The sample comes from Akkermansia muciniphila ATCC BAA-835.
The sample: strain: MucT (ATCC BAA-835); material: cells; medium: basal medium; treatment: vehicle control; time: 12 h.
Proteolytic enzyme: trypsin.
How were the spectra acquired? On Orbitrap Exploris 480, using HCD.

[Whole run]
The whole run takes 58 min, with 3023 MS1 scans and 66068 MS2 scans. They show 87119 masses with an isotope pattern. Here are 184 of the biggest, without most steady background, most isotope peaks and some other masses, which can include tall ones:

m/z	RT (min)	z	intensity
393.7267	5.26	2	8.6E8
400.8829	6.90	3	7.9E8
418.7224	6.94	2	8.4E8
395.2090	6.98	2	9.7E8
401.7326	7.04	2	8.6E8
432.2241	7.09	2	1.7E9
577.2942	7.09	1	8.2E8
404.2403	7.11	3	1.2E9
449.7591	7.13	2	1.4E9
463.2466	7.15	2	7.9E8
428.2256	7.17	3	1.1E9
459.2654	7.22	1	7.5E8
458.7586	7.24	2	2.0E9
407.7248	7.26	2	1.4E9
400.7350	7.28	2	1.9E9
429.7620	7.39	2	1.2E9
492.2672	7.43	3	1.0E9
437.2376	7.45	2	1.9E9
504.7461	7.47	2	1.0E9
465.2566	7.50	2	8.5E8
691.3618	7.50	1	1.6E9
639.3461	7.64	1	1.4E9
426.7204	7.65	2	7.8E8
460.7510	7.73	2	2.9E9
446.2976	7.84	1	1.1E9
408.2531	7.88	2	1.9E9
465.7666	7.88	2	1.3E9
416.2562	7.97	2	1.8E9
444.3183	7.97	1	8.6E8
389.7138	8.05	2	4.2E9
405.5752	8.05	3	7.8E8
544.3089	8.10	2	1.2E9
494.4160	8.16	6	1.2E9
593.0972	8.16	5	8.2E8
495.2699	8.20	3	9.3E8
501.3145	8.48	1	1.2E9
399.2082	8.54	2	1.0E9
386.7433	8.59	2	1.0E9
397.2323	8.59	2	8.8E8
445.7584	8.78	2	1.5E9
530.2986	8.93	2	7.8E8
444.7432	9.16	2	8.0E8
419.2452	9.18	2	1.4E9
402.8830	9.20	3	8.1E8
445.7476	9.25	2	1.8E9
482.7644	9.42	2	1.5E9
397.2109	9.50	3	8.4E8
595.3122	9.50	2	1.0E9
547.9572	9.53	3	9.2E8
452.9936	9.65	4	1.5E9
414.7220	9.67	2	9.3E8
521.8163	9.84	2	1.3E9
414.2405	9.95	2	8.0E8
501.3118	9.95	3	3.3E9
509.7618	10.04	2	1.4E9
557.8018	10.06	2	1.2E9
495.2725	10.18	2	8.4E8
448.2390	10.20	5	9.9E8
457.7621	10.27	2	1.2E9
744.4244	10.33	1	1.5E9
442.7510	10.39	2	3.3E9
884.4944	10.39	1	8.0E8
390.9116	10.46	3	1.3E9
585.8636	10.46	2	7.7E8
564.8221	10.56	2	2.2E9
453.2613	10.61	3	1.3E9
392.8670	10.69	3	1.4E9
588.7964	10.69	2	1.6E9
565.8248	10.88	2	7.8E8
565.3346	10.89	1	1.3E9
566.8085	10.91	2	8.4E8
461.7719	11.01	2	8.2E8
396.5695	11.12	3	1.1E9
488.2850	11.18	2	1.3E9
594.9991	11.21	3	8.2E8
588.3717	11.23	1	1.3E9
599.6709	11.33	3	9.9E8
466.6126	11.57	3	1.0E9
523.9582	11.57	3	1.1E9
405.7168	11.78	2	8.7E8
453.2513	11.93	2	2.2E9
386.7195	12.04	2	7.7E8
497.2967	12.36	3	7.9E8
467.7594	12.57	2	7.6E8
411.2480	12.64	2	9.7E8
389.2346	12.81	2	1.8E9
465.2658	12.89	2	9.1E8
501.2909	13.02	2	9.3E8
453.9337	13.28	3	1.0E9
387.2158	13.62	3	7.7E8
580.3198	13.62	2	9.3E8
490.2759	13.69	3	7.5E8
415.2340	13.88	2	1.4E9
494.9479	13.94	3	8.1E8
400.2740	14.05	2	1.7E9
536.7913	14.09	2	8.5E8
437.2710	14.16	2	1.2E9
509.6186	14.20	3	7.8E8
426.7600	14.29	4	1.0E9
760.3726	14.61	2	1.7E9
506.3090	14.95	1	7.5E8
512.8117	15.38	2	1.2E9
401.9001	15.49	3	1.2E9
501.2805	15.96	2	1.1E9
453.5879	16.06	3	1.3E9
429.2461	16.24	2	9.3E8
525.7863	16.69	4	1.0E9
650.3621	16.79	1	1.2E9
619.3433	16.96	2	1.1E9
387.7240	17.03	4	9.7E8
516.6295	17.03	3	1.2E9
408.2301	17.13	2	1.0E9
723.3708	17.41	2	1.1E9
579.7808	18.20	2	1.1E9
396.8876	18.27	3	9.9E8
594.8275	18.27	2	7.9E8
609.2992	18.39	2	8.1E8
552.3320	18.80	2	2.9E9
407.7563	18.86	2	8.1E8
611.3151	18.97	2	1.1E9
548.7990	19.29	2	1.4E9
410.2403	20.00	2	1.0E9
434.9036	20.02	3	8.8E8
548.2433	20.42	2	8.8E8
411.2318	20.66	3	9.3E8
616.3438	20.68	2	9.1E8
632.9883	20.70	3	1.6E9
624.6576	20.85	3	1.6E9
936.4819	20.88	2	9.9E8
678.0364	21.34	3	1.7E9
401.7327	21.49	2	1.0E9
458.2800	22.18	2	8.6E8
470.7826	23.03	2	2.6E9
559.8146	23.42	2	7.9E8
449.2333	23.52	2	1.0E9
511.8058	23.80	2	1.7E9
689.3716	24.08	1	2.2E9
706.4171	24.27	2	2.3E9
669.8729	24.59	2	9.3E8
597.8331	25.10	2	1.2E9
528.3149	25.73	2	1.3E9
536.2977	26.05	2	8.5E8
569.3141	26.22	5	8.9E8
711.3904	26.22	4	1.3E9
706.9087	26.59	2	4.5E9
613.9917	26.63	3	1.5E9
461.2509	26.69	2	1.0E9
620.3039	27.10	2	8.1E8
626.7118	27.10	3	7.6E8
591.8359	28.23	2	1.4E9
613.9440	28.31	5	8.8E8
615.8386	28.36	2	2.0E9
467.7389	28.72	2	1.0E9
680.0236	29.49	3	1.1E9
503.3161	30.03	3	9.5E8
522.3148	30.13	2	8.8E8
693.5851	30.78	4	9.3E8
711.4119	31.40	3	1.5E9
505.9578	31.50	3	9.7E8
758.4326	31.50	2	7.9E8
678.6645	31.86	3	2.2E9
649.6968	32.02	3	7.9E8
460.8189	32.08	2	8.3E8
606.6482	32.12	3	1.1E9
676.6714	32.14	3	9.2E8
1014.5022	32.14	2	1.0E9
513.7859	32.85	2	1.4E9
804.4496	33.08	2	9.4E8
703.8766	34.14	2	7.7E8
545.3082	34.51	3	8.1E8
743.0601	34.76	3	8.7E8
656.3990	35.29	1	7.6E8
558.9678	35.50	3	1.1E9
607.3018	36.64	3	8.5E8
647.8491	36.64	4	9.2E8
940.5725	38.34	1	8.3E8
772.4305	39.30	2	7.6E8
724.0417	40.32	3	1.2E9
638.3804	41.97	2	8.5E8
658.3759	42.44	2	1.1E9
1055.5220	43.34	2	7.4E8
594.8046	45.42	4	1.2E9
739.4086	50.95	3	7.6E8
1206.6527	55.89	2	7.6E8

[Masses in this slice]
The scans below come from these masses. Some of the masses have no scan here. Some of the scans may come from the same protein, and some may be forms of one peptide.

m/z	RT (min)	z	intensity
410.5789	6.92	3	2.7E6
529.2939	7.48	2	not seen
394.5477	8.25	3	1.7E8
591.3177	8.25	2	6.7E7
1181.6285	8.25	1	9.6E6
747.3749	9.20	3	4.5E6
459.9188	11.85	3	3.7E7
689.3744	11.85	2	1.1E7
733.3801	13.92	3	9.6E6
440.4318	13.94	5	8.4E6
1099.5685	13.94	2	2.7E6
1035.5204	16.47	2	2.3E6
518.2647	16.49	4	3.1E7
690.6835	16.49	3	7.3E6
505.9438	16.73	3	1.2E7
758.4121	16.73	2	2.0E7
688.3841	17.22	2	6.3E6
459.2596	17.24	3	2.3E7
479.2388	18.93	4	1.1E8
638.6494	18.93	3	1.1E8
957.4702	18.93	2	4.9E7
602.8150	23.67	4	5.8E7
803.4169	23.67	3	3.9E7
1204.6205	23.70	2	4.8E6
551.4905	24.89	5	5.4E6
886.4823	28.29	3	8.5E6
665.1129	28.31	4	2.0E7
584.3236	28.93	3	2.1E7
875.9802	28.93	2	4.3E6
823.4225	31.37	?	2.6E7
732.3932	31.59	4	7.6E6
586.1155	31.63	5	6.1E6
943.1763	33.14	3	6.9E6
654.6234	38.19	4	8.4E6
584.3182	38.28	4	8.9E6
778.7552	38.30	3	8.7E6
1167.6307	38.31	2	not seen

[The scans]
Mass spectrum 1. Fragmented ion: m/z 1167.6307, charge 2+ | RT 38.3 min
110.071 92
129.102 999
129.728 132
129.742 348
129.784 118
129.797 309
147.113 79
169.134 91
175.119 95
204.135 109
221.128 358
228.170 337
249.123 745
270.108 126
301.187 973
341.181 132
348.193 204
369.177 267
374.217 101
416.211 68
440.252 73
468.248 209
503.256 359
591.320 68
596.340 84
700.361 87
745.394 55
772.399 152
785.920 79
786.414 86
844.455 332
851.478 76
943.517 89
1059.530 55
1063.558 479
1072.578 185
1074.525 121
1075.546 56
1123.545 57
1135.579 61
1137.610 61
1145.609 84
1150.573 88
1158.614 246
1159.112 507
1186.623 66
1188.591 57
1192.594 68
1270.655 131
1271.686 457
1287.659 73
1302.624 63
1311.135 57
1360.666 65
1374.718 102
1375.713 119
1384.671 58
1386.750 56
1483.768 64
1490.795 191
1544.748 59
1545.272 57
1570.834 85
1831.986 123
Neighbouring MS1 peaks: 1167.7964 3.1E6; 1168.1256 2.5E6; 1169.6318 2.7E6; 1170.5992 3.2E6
Identified fragments:
175.119 y_1
374.217 y_4
503.256 y_5
844.455 y_8
1072.578 y_10
1271.686 y_12
1483.768 y_14
591.320 b_5
851.478 b_7
1063.558 b_9
596.340 b_10++
1490.795 b_13
1831.986 b_16
1158.614 parent-H2O++
1159.112 parent-NH3++
341.181 int. PDK
Leading candidate: YLTGRFLPDKAIDILDEAGAR
Certainty: probable
Protein: ATPase AAA-2 domain protein (Amuc_0059, B2ULB6)

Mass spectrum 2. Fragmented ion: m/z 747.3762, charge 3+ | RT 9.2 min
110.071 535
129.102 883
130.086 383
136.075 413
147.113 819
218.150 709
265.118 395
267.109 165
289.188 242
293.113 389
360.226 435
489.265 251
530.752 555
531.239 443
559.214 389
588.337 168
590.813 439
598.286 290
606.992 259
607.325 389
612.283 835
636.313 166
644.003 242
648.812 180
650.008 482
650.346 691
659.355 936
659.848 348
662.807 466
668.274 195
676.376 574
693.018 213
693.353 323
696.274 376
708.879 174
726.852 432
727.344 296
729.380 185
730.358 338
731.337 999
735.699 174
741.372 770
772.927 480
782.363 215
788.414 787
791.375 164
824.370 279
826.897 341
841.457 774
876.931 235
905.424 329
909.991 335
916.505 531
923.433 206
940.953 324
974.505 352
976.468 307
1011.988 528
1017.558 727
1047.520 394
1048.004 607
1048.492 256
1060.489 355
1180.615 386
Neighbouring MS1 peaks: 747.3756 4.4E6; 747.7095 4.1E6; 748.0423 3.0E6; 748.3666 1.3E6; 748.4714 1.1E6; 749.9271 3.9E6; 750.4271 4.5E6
Identified fragments:
147.113 y_1
218.150 y_2
289.188 y_3
360.226 y_4
489.265 y_5
588.337 y_6
788.414 y_8
916.505 y_9
1017.558 y_10
1180.615 y_11
590.813 y_11++
708.879 y_13++
772.927 y_14++
841.457 y_15++
909.991 y_16++
606.992 y_16+++
974.505 y_17++
650.008 y_17+++
693.018 y_18+++
293.113 b_2
559.214 b_4
696.274 b_5
824.370 b_6
923.433 b_7
1060.489 b_8
530.752 b_8++
612.283 b_9++
662.807 b_10++
726.852 b_11++
791.375 b_12++
826.897 b_13++
940.953 b_15++
976.468 b_16++
1011.988 b_17++
129.102 y_1-H2O
130.086 y_1-NH3
650.346 y_12-H2O++
905.424 b_7-H2O
782.363 b_12-H2O++
265.118 a_2
741.372 parent-H2O+++
267.109 int. EH
110.071 Imm-H
136.075 Imm-Y
607.325 y_16+++ iso1
693.353 y_18+++ iso1
Leading candidate: YEEHHKVHYTKEAVEAAAK
Certainty: confident
Protein: ATPase AAA-2 domain protein (Amuc_0059, B2ULB6)

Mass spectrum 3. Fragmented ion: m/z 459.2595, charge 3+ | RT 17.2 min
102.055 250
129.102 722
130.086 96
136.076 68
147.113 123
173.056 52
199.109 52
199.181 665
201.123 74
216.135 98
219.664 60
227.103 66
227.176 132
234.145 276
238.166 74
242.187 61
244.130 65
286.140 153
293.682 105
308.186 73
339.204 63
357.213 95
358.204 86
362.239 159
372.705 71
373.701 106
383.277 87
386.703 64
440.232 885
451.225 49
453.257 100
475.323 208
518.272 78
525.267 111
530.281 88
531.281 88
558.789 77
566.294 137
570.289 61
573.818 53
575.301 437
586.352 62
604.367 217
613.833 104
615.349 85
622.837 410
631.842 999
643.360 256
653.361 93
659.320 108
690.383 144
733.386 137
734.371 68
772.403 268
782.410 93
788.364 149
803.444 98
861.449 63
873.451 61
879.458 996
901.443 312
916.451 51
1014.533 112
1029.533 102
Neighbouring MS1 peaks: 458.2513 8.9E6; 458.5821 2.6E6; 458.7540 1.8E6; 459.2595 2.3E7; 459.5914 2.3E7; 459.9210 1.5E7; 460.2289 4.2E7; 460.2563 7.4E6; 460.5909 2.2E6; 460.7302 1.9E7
Identified fragments:
147.113 y_1
234.145 y_2
362.239 y_3
475.323 y_4
238.166 y_4++
604.367 y_5
575.301 y_9++
631.842 y_10++
227.176 b_2
383.277 b_3
643.360 b_5
772.403 b_6
386.703 b_6++
901.443 b_7
451.225 b_7++
1014.533 b_8
129.102 y_1-H2O
130.086 y_1-NH3
216.135 y_2-H2O
586.352 y_5-H2O
293.682 y_5-H2O++
358.204 y_6-H2O++
566.294 y_9-H2O++
622.837 y_10-H2O++
199.181 a_2
873.451 a_7
453.257 parent-H2O+++
242.187 int. LK
102.055 Imm-E
Leading candidate: LLRMEEELKSK
Certainty: confident
Protein: ATPase AAA-2 domain protein (Amuc_0059, B2ULB6)
Another precursor seems to contribute: LLDGVPEKSGAYK (3+), giving y_5 525.267, y_6 653.361, y_7 782.410, y_8 879.458

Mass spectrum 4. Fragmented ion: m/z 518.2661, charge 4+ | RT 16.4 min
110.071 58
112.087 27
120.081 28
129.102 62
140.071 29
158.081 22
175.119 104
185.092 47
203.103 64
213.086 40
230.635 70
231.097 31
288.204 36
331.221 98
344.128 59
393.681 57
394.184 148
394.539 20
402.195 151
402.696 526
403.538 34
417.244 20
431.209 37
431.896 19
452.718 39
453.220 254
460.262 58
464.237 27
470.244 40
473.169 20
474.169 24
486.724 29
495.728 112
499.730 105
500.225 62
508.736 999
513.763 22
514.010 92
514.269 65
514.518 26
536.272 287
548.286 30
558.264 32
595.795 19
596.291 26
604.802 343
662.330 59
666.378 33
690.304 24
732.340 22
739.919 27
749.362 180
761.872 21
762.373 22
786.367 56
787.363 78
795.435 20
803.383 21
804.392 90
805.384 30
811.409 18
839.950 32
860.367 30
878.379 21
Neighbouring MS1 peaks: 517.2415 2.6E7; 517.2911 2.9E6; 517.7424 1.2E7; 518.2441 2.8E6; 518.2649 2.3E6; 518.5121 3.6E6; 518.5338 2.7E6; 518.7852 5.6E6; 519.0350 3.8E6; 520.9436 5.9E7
Identified fragments:
175.119 y_1
288.204 y_2
417.244 y_3
548.286 y_4
662.330 y_5
749.362 y_6
536.272 b_9++
604.802 b_10++
403.538 b_10+++
470.244 b_12+++
761.872 b_13++
732.340 y_6-NH3
120.081 b_2-NH3++
595.795 b_10-H2O++
596.291 b_10-NH3++
513.763 parent-H2O++++
514.010 parent-NH3++++
110.071 Imm-H
112.087 Imm-R-NH3
762.373 b_13++ iso1
Leading candidate: RVSQMTRPDHISNMEIR
Certainty: confident
Protein: ATPase AAA-2 domain protein (Amuc_0059, B2ULB6)

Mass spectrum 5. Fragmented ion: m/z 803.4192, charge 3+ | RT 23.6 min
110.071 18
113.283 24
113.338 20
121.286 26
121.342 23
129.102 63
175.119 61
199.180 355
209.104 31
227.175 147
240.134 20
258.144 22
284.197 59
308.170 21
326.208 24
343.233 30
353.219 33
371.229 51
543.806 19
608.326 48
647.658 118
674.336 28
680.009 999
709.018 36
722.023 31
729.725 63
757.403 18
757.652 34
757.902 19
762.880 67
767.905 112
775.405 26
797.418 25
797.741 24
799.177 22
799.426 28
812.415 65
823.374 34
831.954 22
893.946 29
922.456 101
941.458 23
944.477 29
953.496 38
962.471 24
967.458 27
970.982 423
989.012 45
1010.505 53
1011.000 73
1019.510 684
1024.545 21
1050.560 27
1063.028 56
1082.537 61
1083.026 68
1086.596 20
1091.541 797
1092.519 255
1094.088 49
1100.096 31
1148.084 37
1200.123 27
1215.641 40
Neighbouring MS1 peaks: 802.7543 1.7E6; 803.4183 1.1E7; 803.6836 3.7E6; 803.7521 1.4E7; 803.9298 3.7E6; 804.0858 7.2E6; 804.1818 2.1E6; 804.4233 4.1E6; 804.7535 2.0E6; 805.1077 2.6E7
Identified fragments:
175.119 y_1
1086.596 y_10
543.806 y_10++
1215.641 y_11
608.326 y_11++
762.880 y_14++
812.415 y_15++
893.946 y_16++
922.456 y_17++
970.982 y_18++
1019.510 y_19++
1063.028 y_20++
709.018 y_20+++
1091.541 y_21++
1148.084 y_22++
227.175 b_2
284.197 b_3
371.229 b_4
962.471 y_18-NH3++
1010.505 y_19-H2O++
1011.000 y_19-NH3++
1082.537 y_21-H2O++
1083.026 y_21-NH3++
353.219 b_4-H2O
199.180 a_2
343.233 a_4
797.418 parent-H2O+++
797.741 parent-NH3+++
240.134 int. IGS-H2O
258.144 int. IGS
110.071 Imm-H
Leading candidate: LIGSPPGYVGHDEGGQLTEAVRR
Certainty: confident
Protein: ATPase AAA-2 domain protein (Amuc_0059, B2ULB6)

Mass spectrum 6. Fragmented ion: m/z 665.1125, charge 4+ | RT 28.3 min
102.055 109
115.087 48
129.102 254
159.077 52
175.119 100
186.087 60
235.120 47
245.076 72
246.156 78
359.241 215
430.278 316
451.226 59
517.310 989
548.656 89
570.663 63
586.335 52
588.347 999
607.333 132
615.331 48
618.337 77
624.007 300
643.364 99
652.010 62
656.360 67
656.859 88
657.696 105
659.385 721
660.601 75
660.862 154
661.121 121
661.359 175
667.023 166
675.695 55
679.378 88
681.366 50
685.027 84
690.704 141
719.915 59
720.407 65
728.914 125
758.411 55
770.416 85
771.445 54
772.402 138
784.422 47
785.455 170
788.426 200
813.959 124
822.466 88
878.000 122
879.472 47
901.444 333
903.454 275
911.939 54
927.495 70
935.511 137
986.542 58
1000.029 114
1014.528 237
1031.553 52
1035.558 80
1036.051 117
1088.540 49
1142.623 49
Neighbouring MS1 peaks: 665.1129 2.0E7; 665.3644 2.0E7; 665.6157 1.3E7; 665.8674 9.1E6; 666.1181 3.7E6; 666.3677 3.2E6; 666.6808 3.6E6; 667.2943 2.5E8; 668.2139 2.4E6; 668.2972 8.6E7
Against scan 3, this peptide measures about 1281.66 Da heavier. Shared peaks include that scan's b_5, b_6, b_7, b_7++ and b_8.
Identified fragments:
175.119 y_1
246.156 y_2
359.241 y_3
430.278 y_4
517.310 y_5
588.347 y_6
659.385 y_7
788.426 y_8
903.454 y_9
1088.540 y_11
758.411 y_15++
822.466 y_16++
586.335 y_17+++
643.364 b_5
772.402 b_6
901.444 b_7
451.226 b_7++
1014.528 b_8
1142.623 b_9
615.331 b_10++
679.378 b_11++
728.914 b_12++
785.455 b_13++
813.959 b_14++
878.000 b_15++
935.511 b_16++
624.007 b_16+++
1000.029 b_17++
667.023 b_17+++
1035.558 b_18++
690.704 b_18+++
770.416 y_8-H2O
719.915 b_12-H2O++
720.407 b_12-NH3++
660.862 parent-NH3++++
159.077 int. AS
186.087 int. GQ
245.076 int. DE
102.055 Imm-E
Leading candidate: LLRMEEELKSKVIGQDEAASAIAR
Certainty: confident
Protein: ATPase AAA-2 domain protein (Amuc_0059, B2ULB6)

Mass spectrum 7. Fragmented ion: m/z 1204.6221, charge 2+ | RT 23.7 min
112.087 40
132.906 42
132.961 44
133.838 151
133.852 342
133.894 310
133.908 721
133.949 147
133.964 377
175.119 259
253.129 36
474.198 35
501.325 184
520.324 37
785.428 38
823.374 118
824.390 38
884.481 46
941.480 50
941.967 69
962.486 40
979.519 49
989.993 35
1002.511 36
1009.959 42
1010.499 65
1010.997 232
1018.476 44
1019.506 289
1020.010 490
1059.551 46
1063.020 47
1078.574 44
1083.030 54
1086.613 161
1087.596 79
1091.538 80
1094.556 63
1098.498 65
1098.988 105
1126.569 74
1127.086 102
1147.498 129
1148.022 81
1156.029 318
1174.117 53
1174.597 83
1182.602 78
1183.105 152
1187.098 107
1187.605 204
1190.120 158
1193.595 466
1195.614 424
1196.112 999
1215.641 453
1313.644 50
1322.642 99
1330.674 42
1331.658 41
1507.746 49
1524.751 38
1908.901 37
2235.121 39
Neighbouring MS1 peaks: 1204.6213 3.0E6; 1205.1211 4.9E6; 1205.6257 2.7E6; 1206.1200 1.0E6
Same neutral mass as scan 5, in a different charge state and at about the same time. Recurring here: scan 5's y_1, y_10, y_11, y_19++, y_20++ and y_21++.
Identified fragments:
175.119 y_1
501.325 y_4
1086.613 y_10
1215.641 y_11
1330.674 y_12
1524.751 y_14
1019.506 y_19++
1063.020 y_20++
1091.538 y_21++
785.428 b_8
884.481 b_9
1078.574 b_11
1193.595 b_12
1322.642 b_13
989.993 b_20++
1313.644 y_12-NH3
1507.746 y_14-NH3
962.486 y_18-NH3++
1010.499 y_19-H2O++
1010.997 y_19-NH3++
1083.030 y_21-NH3++
1195.614 parent-H2O++
1196.112 parent-NH3++
112.087 Imm-R-NH3
1020.010 y_19++ iso1
Leading candidate: LIGSPPGYVGHDEGGQLTEAVRR
Certainty: confident
Protein: ATPase AAA-2 domain protein (Amuc_0059, B2ULB6)

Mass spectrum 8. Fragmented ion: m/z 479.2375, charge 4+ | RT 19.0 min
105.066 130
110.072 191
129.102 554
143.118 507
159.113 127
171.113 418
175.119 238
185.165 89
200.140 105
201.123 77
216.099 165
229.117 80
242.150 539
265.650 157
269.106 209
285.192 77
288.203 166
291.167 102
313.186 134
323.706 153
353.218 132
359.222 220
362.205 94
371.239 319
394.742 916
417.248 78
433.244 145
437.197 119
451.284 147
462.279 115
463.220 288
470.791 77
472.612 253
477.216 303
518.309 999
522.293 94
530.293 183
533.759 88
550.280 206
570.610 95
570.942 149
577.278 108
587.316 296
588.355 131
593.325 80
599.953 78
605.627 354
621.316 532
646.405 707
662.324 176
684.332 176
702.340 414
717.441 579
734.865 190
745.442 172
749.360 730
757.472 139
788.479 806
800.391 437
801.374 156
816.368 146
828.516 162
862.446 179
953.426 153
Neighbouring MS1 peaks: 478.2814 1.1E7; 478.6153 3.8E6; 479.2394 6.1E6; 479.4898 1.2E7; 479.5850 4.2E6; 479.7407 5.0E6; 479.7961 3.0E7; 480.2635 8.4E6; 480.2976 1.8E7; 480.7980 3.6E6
Relative to scan 4, this peptide measures about 156.11 Da lighter. Shared peaks include scan 4's y_1, y_2, y_3, y_5 and y_6.
Identified fragments:
175.119 y_1
288.203 y_2
417.248 y_3
662.324 y_5
749.360 y_6
862.446 y_7
734.865 y_12++
800.391 y_13++
605.627 y_15+++
159.113 a_2
110.072 Imm-H
Leading candidate: VSQMTRPDHISNMEIR
Certainty: confident
Protein: ATPase AAA-2 domain protein (Amuc_0059, B2ULB6)
Another precursor seems to contribute: MHPAIAIDGPAASGK (3+), giving b_2 269.106, y_3 291.167, y_4 362.205, y_5 433.244, b_4 437.197, y_6 530.293, b_5 550.280, y_7 587.316, b_6 621.316, y_8 702.340

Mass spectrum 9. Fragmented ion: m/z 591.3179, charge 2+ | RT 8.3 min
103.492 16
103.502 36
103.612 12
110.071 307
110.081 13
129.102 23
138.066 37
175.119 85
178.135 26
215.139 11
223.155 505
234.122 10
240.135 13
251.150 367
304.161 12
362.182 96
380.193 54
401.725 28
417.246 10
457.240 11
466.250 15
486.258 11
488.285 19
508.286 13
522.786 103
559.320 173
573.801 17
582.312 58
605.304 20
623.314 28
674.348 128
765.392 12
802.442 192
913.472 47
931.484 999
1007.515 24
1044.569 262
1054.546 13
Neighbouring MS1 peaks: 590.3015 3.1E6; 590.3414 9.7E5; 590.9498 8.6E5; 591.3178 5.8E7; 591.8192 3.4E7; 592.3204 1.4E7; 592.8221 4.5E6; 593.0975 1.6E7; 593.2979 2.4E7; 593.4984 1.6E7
Identified fragments:
175.119 y_1
304.161 y_2
417.246 y_3
488.285 y_4
559.320 y_5
674.348 y_6
802.442 y_7
401.725 y_7++
931.484 y_8
466.250 y_8++
1044.569 y_9
522.786 y_9++
251.150 b_2
380.193 b_3
508.286 b_4
623.314 b_5
765.392 b_7
1007.515 b_9
913.472 y_8-H2O
457.240 y_8-H2O++
362.182 b_3-H2O
605.304 b_5-H2O
223.155 a_2
582.312 parent-H2O++
486.258 int. IEKD
110.071 Imm-H
Leading candidate: HIEKDAALER
Certainty: confident
Protein: ATPase AAA-2 domain protein (Amuc_0059, B2ULB6)

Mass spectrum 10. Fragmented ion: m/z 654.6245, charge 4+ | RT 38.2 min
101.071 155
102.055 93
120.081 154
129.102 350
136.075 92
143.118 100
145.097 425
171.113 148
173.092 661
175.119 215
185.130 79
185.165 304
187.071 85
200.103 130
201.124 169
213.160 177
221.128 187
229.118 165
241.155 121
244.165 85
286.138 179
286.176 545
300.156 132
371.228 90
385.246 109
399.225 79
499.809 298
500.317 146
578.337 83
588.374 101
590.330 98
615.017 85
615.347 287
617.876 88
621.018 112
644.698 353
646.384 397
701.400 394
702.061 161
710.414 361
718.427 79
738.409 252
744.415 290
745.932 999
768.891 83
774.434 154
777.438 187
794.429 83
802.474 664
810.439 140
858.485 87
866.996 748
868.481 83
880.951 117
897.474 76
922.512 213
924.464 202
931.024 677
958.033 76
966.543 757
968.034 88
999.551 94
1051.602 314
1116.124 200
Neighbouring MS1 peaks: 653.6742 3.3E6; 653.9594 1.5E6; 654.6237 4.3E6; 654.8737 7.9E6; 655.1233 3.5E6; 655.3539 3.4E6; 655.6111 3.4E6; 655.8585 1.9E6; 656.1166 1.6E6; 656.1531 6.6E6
Identified fragments:
175.119 y_1
499.809 y_8++
617.876 y_10++
646.384 y_11++
710.414 y_12++
745.932 y_13++
802.474 y_14++
866.996 y_15++
578.337 y_15+++
931.024 y_16++
621.018 y_16+++
966.543 y_17++
644.698 y_17+++
1051.602 y_19++
701.400 y_19+++
1116.124 y_20++
744.415 y_20+++
777.438 y_21+++
173.092 b_2
286.176 b_3
385.246 b_4
858.485 y_15-NH3++
922.512 y_16-NH3++
958.033 y_17-NH3++
145.097 a_2
143.118 int. GL-CO
171.113 int. GL
185.130 int. AI
185.165 int. IV-CO
187.071 int. EG
200.103 int. AQ
201.124 int. VE-CO
213.160 int. IV
229.118 int. VE
286.138 int. VEG
300.156 int. EGL
399.225 int. IVEG
101.071 Imm-Q
102.055 Imm-E
Leading candidate: TAIVEGLAQEIAQGHVPELLRSKR
Certainty: confident
Protein: ATPase AAA-2 domain protein (Amuc_0059, B2ULB6)

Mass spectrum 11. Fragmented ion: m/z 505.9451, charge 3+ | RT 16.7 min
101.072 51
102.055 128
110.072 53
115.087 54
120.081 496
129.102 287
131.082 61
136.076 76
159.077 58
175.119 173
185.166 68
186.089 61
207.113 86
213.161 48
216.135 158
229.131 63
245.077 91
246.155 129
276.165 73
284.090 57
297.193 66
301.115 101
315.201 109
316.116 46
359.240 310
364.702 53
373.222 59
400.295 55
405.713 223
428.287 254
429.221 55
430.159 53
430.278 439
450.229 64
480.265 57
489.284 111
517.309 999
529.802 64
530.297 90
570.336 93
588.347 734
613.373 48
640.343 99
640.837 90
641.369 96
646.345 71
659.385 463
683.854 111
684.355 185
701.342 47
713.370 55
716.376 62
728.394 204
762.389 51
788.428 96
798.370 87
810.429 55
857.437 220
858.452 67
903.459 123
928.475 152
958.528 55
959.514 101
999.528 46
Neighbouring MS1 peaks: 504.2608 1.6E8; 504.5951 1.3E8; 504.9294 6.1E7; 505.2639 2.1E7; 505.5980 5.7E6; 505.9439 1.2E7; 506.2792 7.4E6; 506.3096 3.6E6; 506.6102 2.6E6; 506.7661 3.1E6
Against scan 6, the neutral mass is about 1141.61 Da lighter. Recurring here: scan 6's y_2, y_3, y_4, y_5, y_6, y_7, y_8 and y_9. Shifted by that mass, divided by the ion's charge: that scan's b_16++ to 364.702 (b_7++ here), b_17++ to 429.221 (b_8++ here).
Identified fragments:
175.119 y_1
246.155 y_2
359.240 y_3
430.278 y_4
517.309 y_5
588.347 y_6
659.385 y_7
788.428 y_8
903.459 y_9
216.135 b_2
315.201 b_3
428.287 b_4
613.373 b_6
728.394 b_7
364.702 b_7++
857.437 b_8
429.221 b_8++
928.475 b_9
229.131 y_2-NH3
570.336 y_6-H2O
641.369 y_7-H2O
297.193 b_3-H2O
400.295 a_4
131.082 int. AS-CO
159.077 int. AS
185.166 int. VI-CO
186.089 int. GQ
213.161 int. VI
245.077 int. DE
301.115 int. GQD
316.116 int. DEA
430.159 int. GQDE
101.072 Imm-Q
102.055 Imm-E
Leading candidate: SKVIGQDEAASAIAR
Certainty: confident
Protein: ATPase AAA-2 domain protein (Amuc_0059, B2ULB6)

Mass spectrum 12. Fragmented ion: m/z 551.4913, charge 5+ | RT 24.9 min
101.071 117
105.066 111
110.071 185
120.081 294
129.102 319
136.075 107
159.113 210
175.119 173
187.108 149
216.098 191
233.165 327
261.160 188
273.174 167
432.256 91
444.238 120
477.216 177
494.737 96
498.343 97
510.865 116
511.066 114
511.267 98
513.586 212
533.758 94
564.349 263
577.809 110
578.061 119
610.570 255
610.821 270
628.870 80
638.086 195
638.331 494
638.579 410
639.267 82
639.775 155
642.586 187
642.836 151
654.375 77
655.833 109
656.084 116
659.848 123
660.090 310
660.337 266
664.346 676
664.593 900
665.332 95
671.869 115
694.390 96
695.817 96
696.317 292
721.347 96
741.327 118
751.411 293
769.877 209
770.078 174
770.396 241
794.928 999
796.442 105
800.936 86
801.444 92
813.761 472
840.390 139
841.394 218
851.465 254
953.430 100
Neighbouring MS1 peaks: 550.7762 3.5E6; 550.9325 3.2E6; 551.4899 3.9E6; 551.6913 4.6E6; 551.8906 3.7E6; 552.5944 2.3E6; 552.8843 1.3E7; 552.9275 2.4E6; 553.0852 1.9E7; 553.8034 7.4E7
Identified fragments:
175.119 y_1
432.256 y_3
273.174 y_4++
564.349 y_9++
628.870 y_10++
694.390 y_11++
751.411 y_12++
794.928 y_13++
851.465 y_14++
770.078 y_19+++
813.761 y_20+++
187.108 b_2
159.113 a_2
101.071 Imm-Q
110.071 Imm-H
Leading candidate: VSQMTRPDHISNMEIRIAEIKER
Certainty: confident
Protein: ATPase AAA-2 domain protein (Amuc_0059, B2ULB6)

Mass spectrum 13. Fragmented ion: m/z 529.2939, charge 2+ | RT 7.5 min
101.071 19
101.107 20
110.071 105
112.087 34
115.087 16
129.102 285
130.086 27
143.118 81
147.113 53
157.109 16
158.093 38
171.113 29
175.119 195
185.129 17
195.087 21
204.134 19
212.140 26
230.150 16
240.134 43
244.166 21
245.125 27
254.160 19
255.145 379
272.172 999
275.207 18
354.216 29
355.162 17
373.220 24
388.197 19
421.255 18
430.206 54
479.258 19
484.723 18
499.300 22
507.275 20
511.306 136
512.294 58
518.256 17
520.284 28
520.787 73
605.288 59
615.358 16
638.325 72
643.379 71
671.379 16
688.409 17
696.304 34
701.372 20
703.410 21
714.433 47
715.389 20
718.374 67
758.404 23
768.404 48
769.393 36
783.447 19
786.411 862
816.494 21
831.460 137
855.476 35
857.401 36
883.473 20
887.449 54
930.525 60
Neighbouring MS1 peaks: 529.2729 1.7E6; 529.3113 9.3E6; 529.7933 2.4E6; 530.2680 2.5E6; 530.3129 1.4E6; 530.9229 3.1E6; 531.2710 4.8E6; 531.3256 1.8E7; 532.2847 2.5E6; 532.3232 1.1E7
Identified fragments:
175.119 y_1
272.172 y_2
430.206 b_4
671.379 b_6
786.411 b_7
157.109 y_1-H2O
158.093 y_1-NH3
254.160 y_2-H2O
255.145 y_2-NH3
768.404 b_7-H2O
520.284 parent-H2O++
101.107 Imm-K
112.087 Imm-R-NH3
Leading candidate: SRADIKDPR
Certainty: probable
Protein: ATPase AAA-2 domain protein (Amuc_0059, B2ULB6)

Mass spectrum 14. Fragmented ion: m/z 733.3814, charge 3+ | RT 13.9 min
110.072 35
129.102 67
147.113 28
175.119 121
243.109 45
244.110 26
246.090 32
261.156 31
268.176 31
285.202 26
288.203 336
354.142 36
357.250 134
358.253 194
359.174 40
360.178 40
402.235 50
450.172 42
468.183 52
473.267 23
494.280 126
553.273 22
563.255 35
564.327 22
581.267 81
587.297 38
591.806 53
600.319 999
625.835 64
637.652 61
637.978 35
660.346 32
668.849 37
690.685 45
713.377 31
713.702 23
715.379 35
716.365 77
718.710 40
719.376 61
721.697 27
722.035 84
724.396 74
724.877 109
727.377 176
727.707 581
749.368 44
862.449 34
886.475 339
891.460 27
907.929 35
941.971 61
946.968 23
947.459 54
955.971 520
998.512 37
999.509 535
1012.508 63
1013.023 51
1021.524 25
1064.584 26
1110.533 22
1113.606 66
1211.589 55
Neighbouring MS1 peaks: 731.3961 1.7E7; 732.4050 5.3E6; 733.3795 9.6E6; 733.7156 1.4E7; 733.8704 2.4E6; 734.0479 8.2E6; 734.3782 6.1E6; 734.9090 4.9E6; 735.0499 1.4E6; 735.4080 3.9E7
Against scan 4, this peptide measures about 128.09 Da heavier. Recurring here: that scan's y_1, y_2 and y_6. Moved by the same mass, divided by the ion's charge: that scan's b_9++ to 600.319 (b_10++ here), b_10++ to 668.849 (b_11++ here).
Identified fragments:
175.119 y_1
288.203 y_2
749.368 y_6
862.449 y_7
999.509 y_8
1211.589 y_10
907.929 y_15++
690.685 y_17+++
285.202 b_2
494.280 b_8++
600.319 b_10++
668.849 b_11++
891.460 b_15++
955.971 b_16++
1012.508 b_17++
268.176 b_2-NH3
713.377 b_6-NH3
591.806 b_10-NH3++
660.346 b_11-NH3++
946.968 b_16-H2O++
947.459 b_16-NH3++
727.377 parent-H2O+++
727.707 parent-NH3+++
246.090 int. NM
110.072 Imm-H
Leading candidate: KRVSQMTRPDHISNMEIR
Certainty: confident
Protein: ATPase AAA-2 domain protein (Amuc_0059, B2ULB6)
Another precursor seems to contribute: ESHNLPTTGQLNR (2+), giving b_3 354.142, b_4 468.183, b_5 581.267, y_8 886.475, y_10 1113.606

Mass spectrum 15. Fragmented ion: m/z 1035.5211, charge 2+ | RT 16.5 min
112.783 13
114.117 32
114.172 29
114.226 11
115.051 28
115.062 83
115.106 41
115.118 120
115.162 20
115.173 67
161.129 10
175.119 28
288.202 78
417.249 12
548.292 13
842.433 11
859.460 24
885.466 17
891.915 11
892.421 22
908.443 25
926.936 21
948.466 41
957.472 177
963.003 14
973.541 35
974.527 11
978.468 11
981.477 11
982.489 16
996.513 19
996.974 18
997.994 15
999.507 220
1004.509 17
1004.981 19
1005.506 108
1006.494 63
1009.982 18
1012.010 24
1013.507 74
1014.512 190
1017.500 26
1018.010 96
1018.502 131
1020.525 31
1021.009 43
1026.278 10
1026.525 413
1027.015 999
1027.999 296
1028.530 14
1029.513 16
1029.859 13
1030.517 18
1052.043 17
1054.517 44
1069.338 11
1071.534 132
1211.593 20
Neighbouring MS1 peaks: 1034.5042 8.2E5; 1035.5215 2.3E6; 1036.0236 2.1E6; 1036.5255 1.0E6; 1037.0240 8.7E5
The same neutral mass as scan 4, at another charge and at about the same time. Shared peaks include that scan's y_1, y_2, y_3 and y_4.
Identified fragments:
175.119 y_1
288.202 y_2
417.249 y_3
548.292 y_4
999.507 y_8
1211.593 y_10
957.472 y_16++
859.460 b_7
1071.534 b_9
891.915 b_15++
948.466 b_16++
981.477 y_8-H2O
982.489 y_8-NH3
842.433 b_7-NH3
1054.517 b_9-NH3
1026.525 parent-H2O++
1027.015 parent-NH3++
892.421 b_15++ iso1
Leading candidate: RVSQMTRPDHISNMEIR
Certainty: probable
Protein: ATPase AAA-2 domain protein (Amuc_0059, B2ULB6)

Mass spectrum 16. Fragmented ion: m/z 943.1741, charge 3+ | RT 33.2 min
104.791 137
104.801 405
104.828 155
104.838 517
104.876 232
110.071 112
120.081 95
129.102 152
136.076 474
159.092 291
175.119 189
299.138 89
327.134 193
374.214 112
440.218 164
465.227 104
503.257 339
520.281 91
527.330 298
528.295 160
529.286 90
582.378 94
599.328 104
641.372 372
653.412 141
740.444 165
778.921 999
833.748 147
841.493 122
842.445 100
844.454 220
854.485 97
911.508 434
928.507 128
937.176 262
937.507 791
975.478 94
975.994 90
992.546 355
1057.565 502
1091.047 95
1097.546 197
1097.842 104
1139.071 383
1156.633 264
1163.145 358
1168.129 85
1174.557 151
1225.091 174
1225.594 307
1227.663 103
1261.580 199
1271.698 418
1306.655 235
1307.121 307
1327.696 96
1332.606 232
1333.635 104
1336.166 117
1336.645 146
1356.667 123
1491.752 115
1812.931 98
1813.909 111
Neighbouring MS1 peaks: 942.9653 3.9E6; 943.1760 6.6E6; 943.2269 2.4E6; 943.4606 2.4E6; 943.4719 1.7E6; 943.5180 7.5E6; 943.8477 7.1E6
Relative to scan 1, this peptide measures about 493.25 Da heavier. Recurring here: that scan's y_1, y_4, y_5, y_8 and y_12.
Identified fragments:
175.119 y_1
374.214 y_4
503.257 y_5
844.454 y_8
1271.698 y_12
928.507 b_8
778.921 b_13++
992.546 b_17++
1163.145 b_20++
1227.663 b_21++
937.176 parent-H2O+++
937.507 parent-NH3+++
110.071 Imm-H
120.081 Imm-F
136.076 Imm-Y
Leading candidate: LSHRYLTGRFLPDKAIDILDEAGAR
Certainty: probable
Protein: ATPase AAA-2 domain protein (Amuc_0059, B2ULB6)

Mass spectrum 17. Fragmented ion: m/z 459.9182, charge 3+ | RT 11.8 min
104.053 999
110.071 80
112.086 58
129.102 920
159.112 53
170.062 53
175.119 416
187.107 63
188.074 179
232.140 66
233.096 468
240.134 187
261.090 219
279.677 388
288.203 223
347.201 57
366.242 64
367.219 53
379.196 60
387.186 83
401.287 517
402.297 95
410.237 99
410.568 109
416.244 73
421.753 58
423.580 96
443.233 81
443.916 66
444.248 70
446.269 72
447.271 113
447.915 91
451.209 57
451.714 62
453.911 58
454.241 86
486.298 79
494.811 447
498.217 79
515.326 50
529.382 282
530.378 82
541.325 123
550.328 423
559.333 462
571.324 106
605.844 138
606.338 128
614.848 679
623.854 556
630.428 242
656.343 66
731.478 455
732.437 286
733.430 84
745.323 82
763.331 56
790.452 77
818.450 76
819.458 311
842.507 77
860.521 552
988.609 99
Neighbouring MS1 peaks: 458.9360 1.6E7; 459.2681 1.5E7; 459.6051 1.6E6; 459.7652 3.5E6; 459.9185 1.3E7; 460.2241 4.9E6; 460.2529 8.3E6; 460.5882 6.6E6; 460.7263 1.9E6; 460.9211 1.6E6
Identified fragments:
175.119 y_1
288.203 y_2
401.287 y_3
529.382 y_4
630.428 y_5
731.478 y_6
366.242 y_6++
860.521 y_7
988.609 y_8
494.811 y_8++
559.333 y_9++
623.854 y_10++
261.090 b_2
842.507 y_7-H2O
486.298 y_8-NH3++
550.328 y_9-H2O++
614.848 y_10-H2O++
233.096 a_2
453.911 parent-H2O+++
454.241 parent-NH3+++
387.186 int. EEK
104.053 Imm-M
112.086 Imm-R-NH3
Leading candidate: MEEKETTKLLR
Certainty: confident
Protein: ATPase AAA-2 domain protein (Amuc_0059, B2ULB6)

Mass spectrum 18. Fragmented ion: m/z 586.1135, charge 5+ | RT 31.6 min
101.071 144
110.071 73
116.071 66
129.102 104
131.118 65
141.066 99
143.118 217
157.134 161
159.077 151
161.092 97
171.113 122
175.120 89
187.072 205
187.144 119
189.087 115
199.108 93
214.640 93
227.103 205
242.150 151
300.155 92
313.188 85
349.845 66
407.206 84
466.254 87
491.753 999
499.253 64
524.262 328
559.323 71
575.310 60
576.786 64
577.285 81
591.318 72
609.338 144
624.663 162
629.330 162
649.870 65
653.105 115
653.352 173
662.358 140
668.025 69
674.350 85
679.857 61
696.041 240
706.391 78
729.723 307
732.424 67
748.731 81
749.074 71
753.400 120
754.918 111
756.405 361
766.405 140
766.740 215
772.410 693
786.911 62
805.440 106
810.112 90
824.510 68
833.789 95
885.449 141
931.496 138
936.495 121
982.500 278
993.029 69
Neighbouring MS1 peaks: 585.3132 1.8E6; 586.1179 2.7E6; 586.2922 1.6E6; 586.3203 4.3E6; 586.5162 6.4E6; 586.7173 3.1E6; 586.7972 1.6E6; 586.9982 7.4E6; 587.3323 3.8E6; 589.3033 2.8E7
Compared with scan 9, this peptide measures about 1744.91 Da heavier. Shared peaks include that scan's y_1, y_5, y_6, y_8 and y_8++.
Identified fragments:
175.120 y_1
559.323 y_5
674.350 y_6
931.496 y_8
466.254 y_8++
591.318 y_10++
936.495 y_15++
624.663 y_15+++
993.029 y_16++
662.358 y_16+++
696.041 y_17+++
729.723 y_18+++
753.400 y_19+++
772.410 y_20+++
810.112 y_21+++
833.789 y_22+++
187.072 b_2
300.155 b_3
499.253 b_5
159.077 a_2
242.150 int. AIG
313.188 int. LQA
101.071 Imm-Q
110.071 Imm-H
Leading candidate: GELQAIGATTLNEYRKHIEKDAALER
Certainty: confident
Protein: ATPase AAA-2 domain protein (Amuc_0059, B2ULB6)

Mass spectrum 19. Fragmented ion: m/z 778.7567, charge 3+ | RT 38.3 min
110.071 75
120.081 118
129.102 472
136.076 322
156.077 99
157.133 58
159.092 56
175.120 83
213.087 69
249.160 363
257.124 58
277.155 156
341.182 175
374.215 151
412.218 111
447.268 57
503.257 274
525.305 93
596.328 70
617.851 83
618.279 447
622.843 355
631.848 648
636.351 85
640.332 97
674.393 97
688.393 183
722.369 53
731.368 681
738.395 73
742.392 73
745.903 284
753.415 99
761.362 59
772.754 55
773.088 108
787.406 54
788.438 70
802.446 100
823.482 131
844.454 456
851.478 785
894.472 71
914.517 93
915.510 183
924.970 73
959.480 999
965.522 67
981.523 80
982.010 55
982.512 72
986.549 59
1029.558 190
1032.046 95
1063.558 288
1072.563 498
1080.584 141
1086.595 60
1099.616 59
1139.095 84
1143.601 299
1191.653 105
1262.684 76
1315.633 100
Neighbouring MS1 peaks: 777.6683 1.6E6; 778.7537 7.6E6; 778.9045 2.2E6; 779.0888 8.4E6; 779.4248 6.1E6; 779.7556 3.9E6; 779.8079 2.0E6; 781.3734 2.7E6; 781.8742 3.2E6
The same neutral mass as scan 1, in a different charge state and at about the same time. Shared peaks include scan 1's b_7, b_9, b_10++, y_1, y_4, y_5, y_8 and y_10.
Identified fragments:
175.120 y_1
374.215 y_4
503.257 y_5
618.279 y_6
731.368 y_7
844.454 y_8
959.480 y_9
1072.563 y_10
1143.601 y_11
636.351 y_12++
742.392 y_14++
1029.558 y_19++
277.155 b_2
738.395 b_6
851.478 b_7
1063.558 b_9
1191.653 b_10
596.328 b_10++
1262.684 b_11
631.848 b_11++
688.393 b_12++
745.903 b_13++
802.446 b_14++
622.843 b_11-H2O++
249.160 a_2
823.482 a_7
772.754 parent-H2O+++
213.087 int. PD
341.182 int. PDK
412.218 int. PDKA
525.305 int. PDKAI
640.332 int. PDKAID
120.081 Imm-F
136.076 Imm-Y
773.088 parent-H2O+++ iso1
Leading candidate: YLTGRFLPDKAIDILDEAGAR
Certainty: confident
Protein: ATPase AAA-2 domain protein (Amuc_0059, B2ULB6)

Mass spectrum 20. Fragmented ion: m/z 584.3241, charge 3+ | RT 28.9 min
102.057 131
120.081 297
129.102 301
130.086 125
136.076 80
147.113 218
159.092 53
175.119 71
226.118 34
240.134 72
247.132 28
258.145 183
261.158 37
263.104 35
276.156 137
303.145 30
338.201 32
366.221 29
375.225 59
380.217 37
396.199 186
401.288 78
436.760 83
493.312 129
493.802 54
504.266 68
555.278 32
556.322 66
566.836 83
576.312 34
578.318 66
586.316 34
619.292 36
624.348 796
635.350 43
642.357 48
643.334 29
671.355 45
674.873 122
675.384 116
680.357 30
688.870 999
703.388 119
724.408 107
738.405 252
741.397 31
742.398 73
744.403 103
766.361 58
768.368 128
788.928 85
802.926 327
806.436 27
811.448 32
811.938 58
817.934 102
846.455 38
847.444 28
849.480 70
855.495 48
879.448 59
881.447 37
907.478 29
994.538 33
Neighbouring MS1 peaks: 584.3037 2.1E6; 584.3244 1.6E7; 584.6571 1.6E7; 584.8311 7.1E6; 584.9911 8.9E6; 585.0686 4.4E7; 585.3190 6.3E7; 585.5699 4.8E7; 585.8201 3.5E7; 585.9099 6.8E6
Identified fragments:
147.113 y_1
276.156 y_2
375.225 y_3
504.266 y_4
619.292 y_5
766.361 y_6
879.448 y_7
671.355 y_11++
380.217 b_6++
436.760 b_7++
566.836 b_9++
624.348 b_10++
688.870 b_11++
738.405 b_12++
802.926 b_13++
129.102 y_1-H2O
130.086 y_1-NH3
258.145 y_2-H2O
788.928 y_13-H2O++
643.334 b_5-NH3
742.398 b_6-NH3
680.357 b_11-NH3++
578.318 parent-H2O+++
261.158 int. LF
263.104 int. FD
102.057 Imm-E
120.081 Imm-F
136.076 Imm-Y
Leading candidate: RRPYSVILFDEVEK
Certainty: confident
Protein: ATPase AAA-2 domain protein (Amuc_0059, B2ULB6)

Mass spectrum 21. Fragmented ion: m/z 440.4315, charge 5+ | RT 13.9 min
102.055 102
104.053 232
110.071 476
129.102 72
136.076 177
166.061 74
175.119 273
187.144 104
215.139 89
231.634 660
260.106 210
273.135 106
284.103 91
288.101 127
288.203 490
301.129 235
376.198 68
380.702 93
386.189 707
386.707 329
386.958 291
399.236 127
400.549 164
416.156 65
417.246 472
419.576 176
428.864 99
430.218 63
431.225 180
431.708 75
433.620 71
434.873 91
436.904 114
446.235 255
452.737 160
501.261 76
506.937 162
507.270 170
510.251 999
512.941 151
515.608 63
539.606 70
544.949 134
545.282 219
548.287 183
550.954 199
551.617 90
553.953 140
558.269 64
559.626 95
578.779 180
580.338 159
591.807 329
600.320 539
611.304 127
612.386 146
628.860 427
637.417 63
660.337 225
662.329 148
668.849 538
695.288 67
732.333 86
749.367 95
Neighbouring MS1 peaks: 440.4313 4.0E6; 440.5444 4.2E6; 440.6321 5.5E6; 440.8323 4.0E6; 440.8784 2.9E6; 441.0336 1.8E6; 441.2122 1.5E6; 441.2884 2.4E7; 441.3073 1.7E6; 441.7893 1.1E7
The same neutral mass as scan 14, at another charge and at about the same time. The peaks in common include scan 14's b_10++, b_11++, y_1, y_2 and y_6.
Identified fragments:
175.119 y_1
288.203 y_2
417.246 y_3
548.287 y_4
662.329 y_5
749.367 y_6
600.320 b_10++
400.549 b_10+++
668.849 b_11++
446.235 b_11+++
512.941 b_13+++
550.954 b_14+++
399.236 y_3-H2O
732.333 y_6-NH3
591.807 b_10-NH3++
660.337 b_11-NH3++
102.055 Imm-E
104.053 Imm-M
110.071 Imm-H
Leading candidate: KRVSQMTRPDHISNMEIR
Certainty: probable
Protein: ATPase AAA-2 domain protein (Amuc_0059, B2ULB6)

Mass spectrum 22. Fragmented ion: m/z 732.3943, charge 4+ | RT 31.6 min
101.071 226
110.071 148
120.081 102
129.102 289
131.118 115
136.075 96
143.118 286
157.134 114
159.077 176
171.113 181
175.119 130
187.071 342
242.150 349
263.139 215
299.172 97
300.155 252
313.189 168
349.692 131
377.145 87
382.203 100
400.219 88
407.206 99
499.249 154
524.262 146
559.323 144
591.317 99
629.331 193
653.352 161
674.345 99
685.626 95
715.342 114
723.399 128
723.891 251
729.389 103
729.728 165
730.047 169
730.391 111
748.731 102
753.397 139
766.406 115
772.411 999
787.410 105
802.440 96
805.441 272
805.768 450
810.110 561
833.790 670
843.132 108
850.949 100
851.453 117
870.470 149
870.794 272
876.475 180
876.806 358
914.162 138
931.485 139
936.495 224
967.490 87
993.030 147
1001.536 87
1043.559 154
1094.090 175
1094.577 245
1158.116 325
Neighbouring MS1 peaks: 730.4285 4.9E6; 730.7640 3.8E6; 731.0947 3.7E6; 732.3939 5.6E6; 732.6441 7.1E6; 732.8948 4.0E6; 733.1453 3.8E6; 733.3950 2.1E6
The same neutral mass as scan 18, in a different charge state and at about the same time. The peaks in common include scan 18's y_10++, y_15++, y_16++, y_18+++, y_19+++, y_20+++, y_21+++ and y_22+++.
Identified fragments:
175.119 y_1
559.323 y_5
674.345 y_6
802.440 y_7
931.485 y_8
591.317 y_10++
936.495 y_15++
993.030 y_16++
1043.559 y_17++
1094.090 y_18++
729.728 y_18+++
753.397 y_19+++
1158.116 y_20++
772.411 y_20+++
810.110 y_21+++
833.790 y_22+++
876.475 y_23+++
914.162 y_24+++
187.071 b_2
300.155 b_3
499.249 b_5
400.219 y_3-NH3
870.470 y_14-H2O++
159.077 a_2
143.118 int. IG-CO
171.113 int. IG
242.150 int. LQ
313.189 int. LQA
101.071 Imm-Q
110.071 Imm-H
136.075 Imm-Y
876.806 y_23+++ iso1
Leading candidate: GELQAIGATTLNEYRKHIEKDAALER
Certainty: confident
Protein: ATPase AAA-2 domain protein (Amuc_0059, B2ULB6)

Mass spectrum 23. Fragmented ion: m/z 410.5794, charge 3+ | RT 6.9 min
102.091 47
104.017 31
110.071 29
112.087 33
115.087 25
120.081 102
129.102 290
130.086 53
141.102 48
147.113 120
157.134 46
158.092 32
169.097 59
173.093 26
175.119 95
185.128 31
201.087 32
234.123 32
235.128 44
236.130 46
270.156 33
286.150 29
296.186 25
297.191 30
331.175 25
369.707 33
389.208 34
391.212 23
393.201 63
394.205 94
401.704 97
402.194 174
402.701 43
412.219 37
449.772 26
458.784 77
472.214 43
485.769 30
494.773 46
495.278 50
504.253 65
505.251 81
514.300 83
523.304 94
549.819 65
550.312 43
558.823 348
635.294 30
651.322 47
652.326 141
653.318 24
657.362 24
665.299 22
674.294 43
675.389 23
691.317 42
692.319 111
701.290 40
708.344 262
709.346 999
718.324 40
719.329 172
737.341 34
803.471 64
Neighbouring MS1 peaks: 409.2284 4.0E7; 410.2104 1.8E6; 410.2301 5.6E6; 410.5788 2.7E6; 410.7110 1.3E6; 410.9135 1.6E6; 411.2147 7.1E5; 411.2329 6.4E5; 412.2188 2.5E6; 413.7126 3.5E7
Identified fragments:
147.113 y_1
803.471 y_6
458.784 y_7++
523.304 y_8++
558.823 y_9++
185.128 b_2
129.102 y_1-H2O
130.086 y_1-NH3
657.362 y_5-H2O
449.772 y_7-H2O++
514.300 y_8-H2O++
549.819 y_9-H2O++
550.312 y_9-NH3++
157.134 a_2
112.087 Imm-R-NH3
Leading candidate: IAEIKERKDK
Certainty: confident
Protein: ATPase AAA-2 domain protein (Amuc_0059, B2ULB6)

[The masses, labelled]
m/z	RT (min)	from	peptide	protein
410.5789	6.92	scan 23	IAEIKERKDK	ATPase AAA-2 domain protein (B2ULB6)
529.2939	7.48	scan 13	SRADIKDPR	ATPase AAA-2 domain protein (B2ULB6)
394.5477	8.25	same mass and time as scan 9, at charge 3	HIEKDAALER	ATPase AAA-2 domain protein (B2ULB6)
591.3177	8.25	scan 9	HIEKDAALER	ATPase AAA-2 domain protein (B2ULB6)
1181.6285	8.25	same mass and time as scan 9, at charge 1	HIEKDAALER	ATPase AAA-2 domain protein (B2ULB6)
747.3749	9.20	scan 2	YEEHHKVHYTKEAVEAAAK	ATPase AAA-2 domain protein (B2ULB6)
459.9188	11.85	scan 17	MEEKETTKLLR	ATPase AAA-2 domain protein (B2ULB6)
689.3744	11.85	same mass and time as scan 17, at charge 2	MEEKETTKLLR	ATPase AAA-2 domain protein (B2ULB6)
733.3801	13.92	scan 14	KRVSQMTRPDHISNMEIR	ATPase AAA-2 domain protein (B2ULB6)
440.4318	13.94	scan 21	KRVSQMTRPDHISNMEIR	ATPase AAA-2 domain protein (B2ULB6)
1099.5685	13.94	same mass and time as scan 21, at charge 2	KRVSQMTRPDHISNMEIR	ATPase AAA-2 domain protein (B2ULB6)
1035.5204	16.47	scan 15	RVSQMTRPDHISNMEIR	ATPase AAA-2 domain protein (B2ULB6)
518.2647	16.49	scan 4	RVSQMTRPDHISNMEIR	ATPase AAA-2 domain protein (B2ULB6)
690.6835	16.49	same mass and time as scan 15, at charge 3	RVSQMTRPDHISNMEIR	ATPase AAA-2 domain protein (B2ULB6)
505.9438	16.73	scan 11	SKVIGQDEAASAIAR	ATPase AAA-2 domain protein (B2ULB6)
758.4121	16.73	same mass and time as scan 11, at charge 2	SKVIGQDEAASAIAR	ATPase AAA-2 domain protein (B2ULB6)
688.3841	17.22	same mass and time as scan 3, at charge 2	LLRMEEELKSK	ATPase AAA-2 domain protein (B2ULB6)
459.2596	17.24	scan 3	LLRMEEELKSK	ATPase AAA-2 domain protein (B2ULB6)
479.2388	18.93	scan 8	VSQMTRPDHISNMEIR	ATPase AAA-2 domain protein (B2ULB6)
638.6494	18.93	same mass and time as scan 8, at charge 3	VSQMTRPDHISNMEIR	ATPase AAA-2 domain protein (B2ULB6)
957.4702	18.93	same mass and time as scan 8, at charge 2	VSQMTRPDHISNMEIR	ATPase AAA-2 domain protein (B2ULB6)
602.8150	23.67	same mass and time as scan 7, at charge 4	LIGSPPGYVGHDEGGQLTEAVRR	ATPase AAA-2 domain protein (B2ULB6)
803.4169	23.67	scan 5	LIGSPPGYVGHDEGGQLTEAVRR	ATPase AAA-2 domain protein (B2ULB6)
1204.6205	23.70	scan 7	LIGSPPGYVGHDEGGQLTEAVRR	ATPase AAA-2 domain protein (B2ULB6)
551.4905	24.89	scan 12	VSQMTRPDHISNMEIRIAEIKER	ATPase AAA-2 domain protein (B2ULB6)
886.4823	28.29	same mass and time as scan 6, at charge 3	LLRMEEELKSKVIGQDEAASAIAR	ATPase AAA-2 domain protein (B2ULB6)
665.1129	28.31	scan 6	LLRMEEELKSKVIGQDEAASAIAR	ATPase AAA-2 domain protein (B2ULB6)
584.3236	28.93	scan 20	RRPYSVILFDEVEK	ATPase AAA-2 domain protein (B2ULB6)
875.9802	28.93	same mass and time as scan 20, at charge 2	RRPYSVILFDEVEK	ATPase AAA-2 domain protein (B2ULB6)
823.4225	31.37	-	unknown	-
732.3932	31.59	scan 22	GELQAIGATTLNEYRKHIEKDAALER	ATPase AAA-2 domain protein (B2ULB6)
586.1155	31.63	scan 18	GELQAIGATTLNEYRKHIEKDAALER	ATPase AAA-2 domain protein (B2ULB6)
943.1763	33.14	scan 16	LSHRYLTGRFLPDKAIDILDEAGAR	ATPase AAA-2 domain protein (B2ULB6)
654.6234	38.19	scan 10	TAIVEGLAQEIAQGHVPELLRSKR	ATPase AAA-2 domain protein (B2ULB6)
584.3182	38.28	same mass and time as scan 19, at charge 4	YLTGRFLPDKAIDILDEAGAR	ATPase AAA-2 domain protein (B2ULB6)
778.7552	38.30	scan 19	YLTGRFLPDKAIDILDEAGAR	ATPase AAA-2 domain protein (B2ULB6)
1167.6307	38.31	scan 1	YLTGRFLPDKAIDILDEAGAR	ATPase AAA-2 domain protein (B2ULB6)

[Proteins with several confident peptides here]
- Scans 1, 2, 3, 4, 5, 6, 7, 8, 9, 10, 11, 12, 13, 14, 15, 16, 17, 18, 19, 20, 21, 22 and 23: 18 peptides of ATPase AAA-2 domain protein (Amuc_0059, B2ULB6). These scans cover residues 244-267, 336-361, 387-458, 520-551, 556-564 and 615-650 of its 860 residues.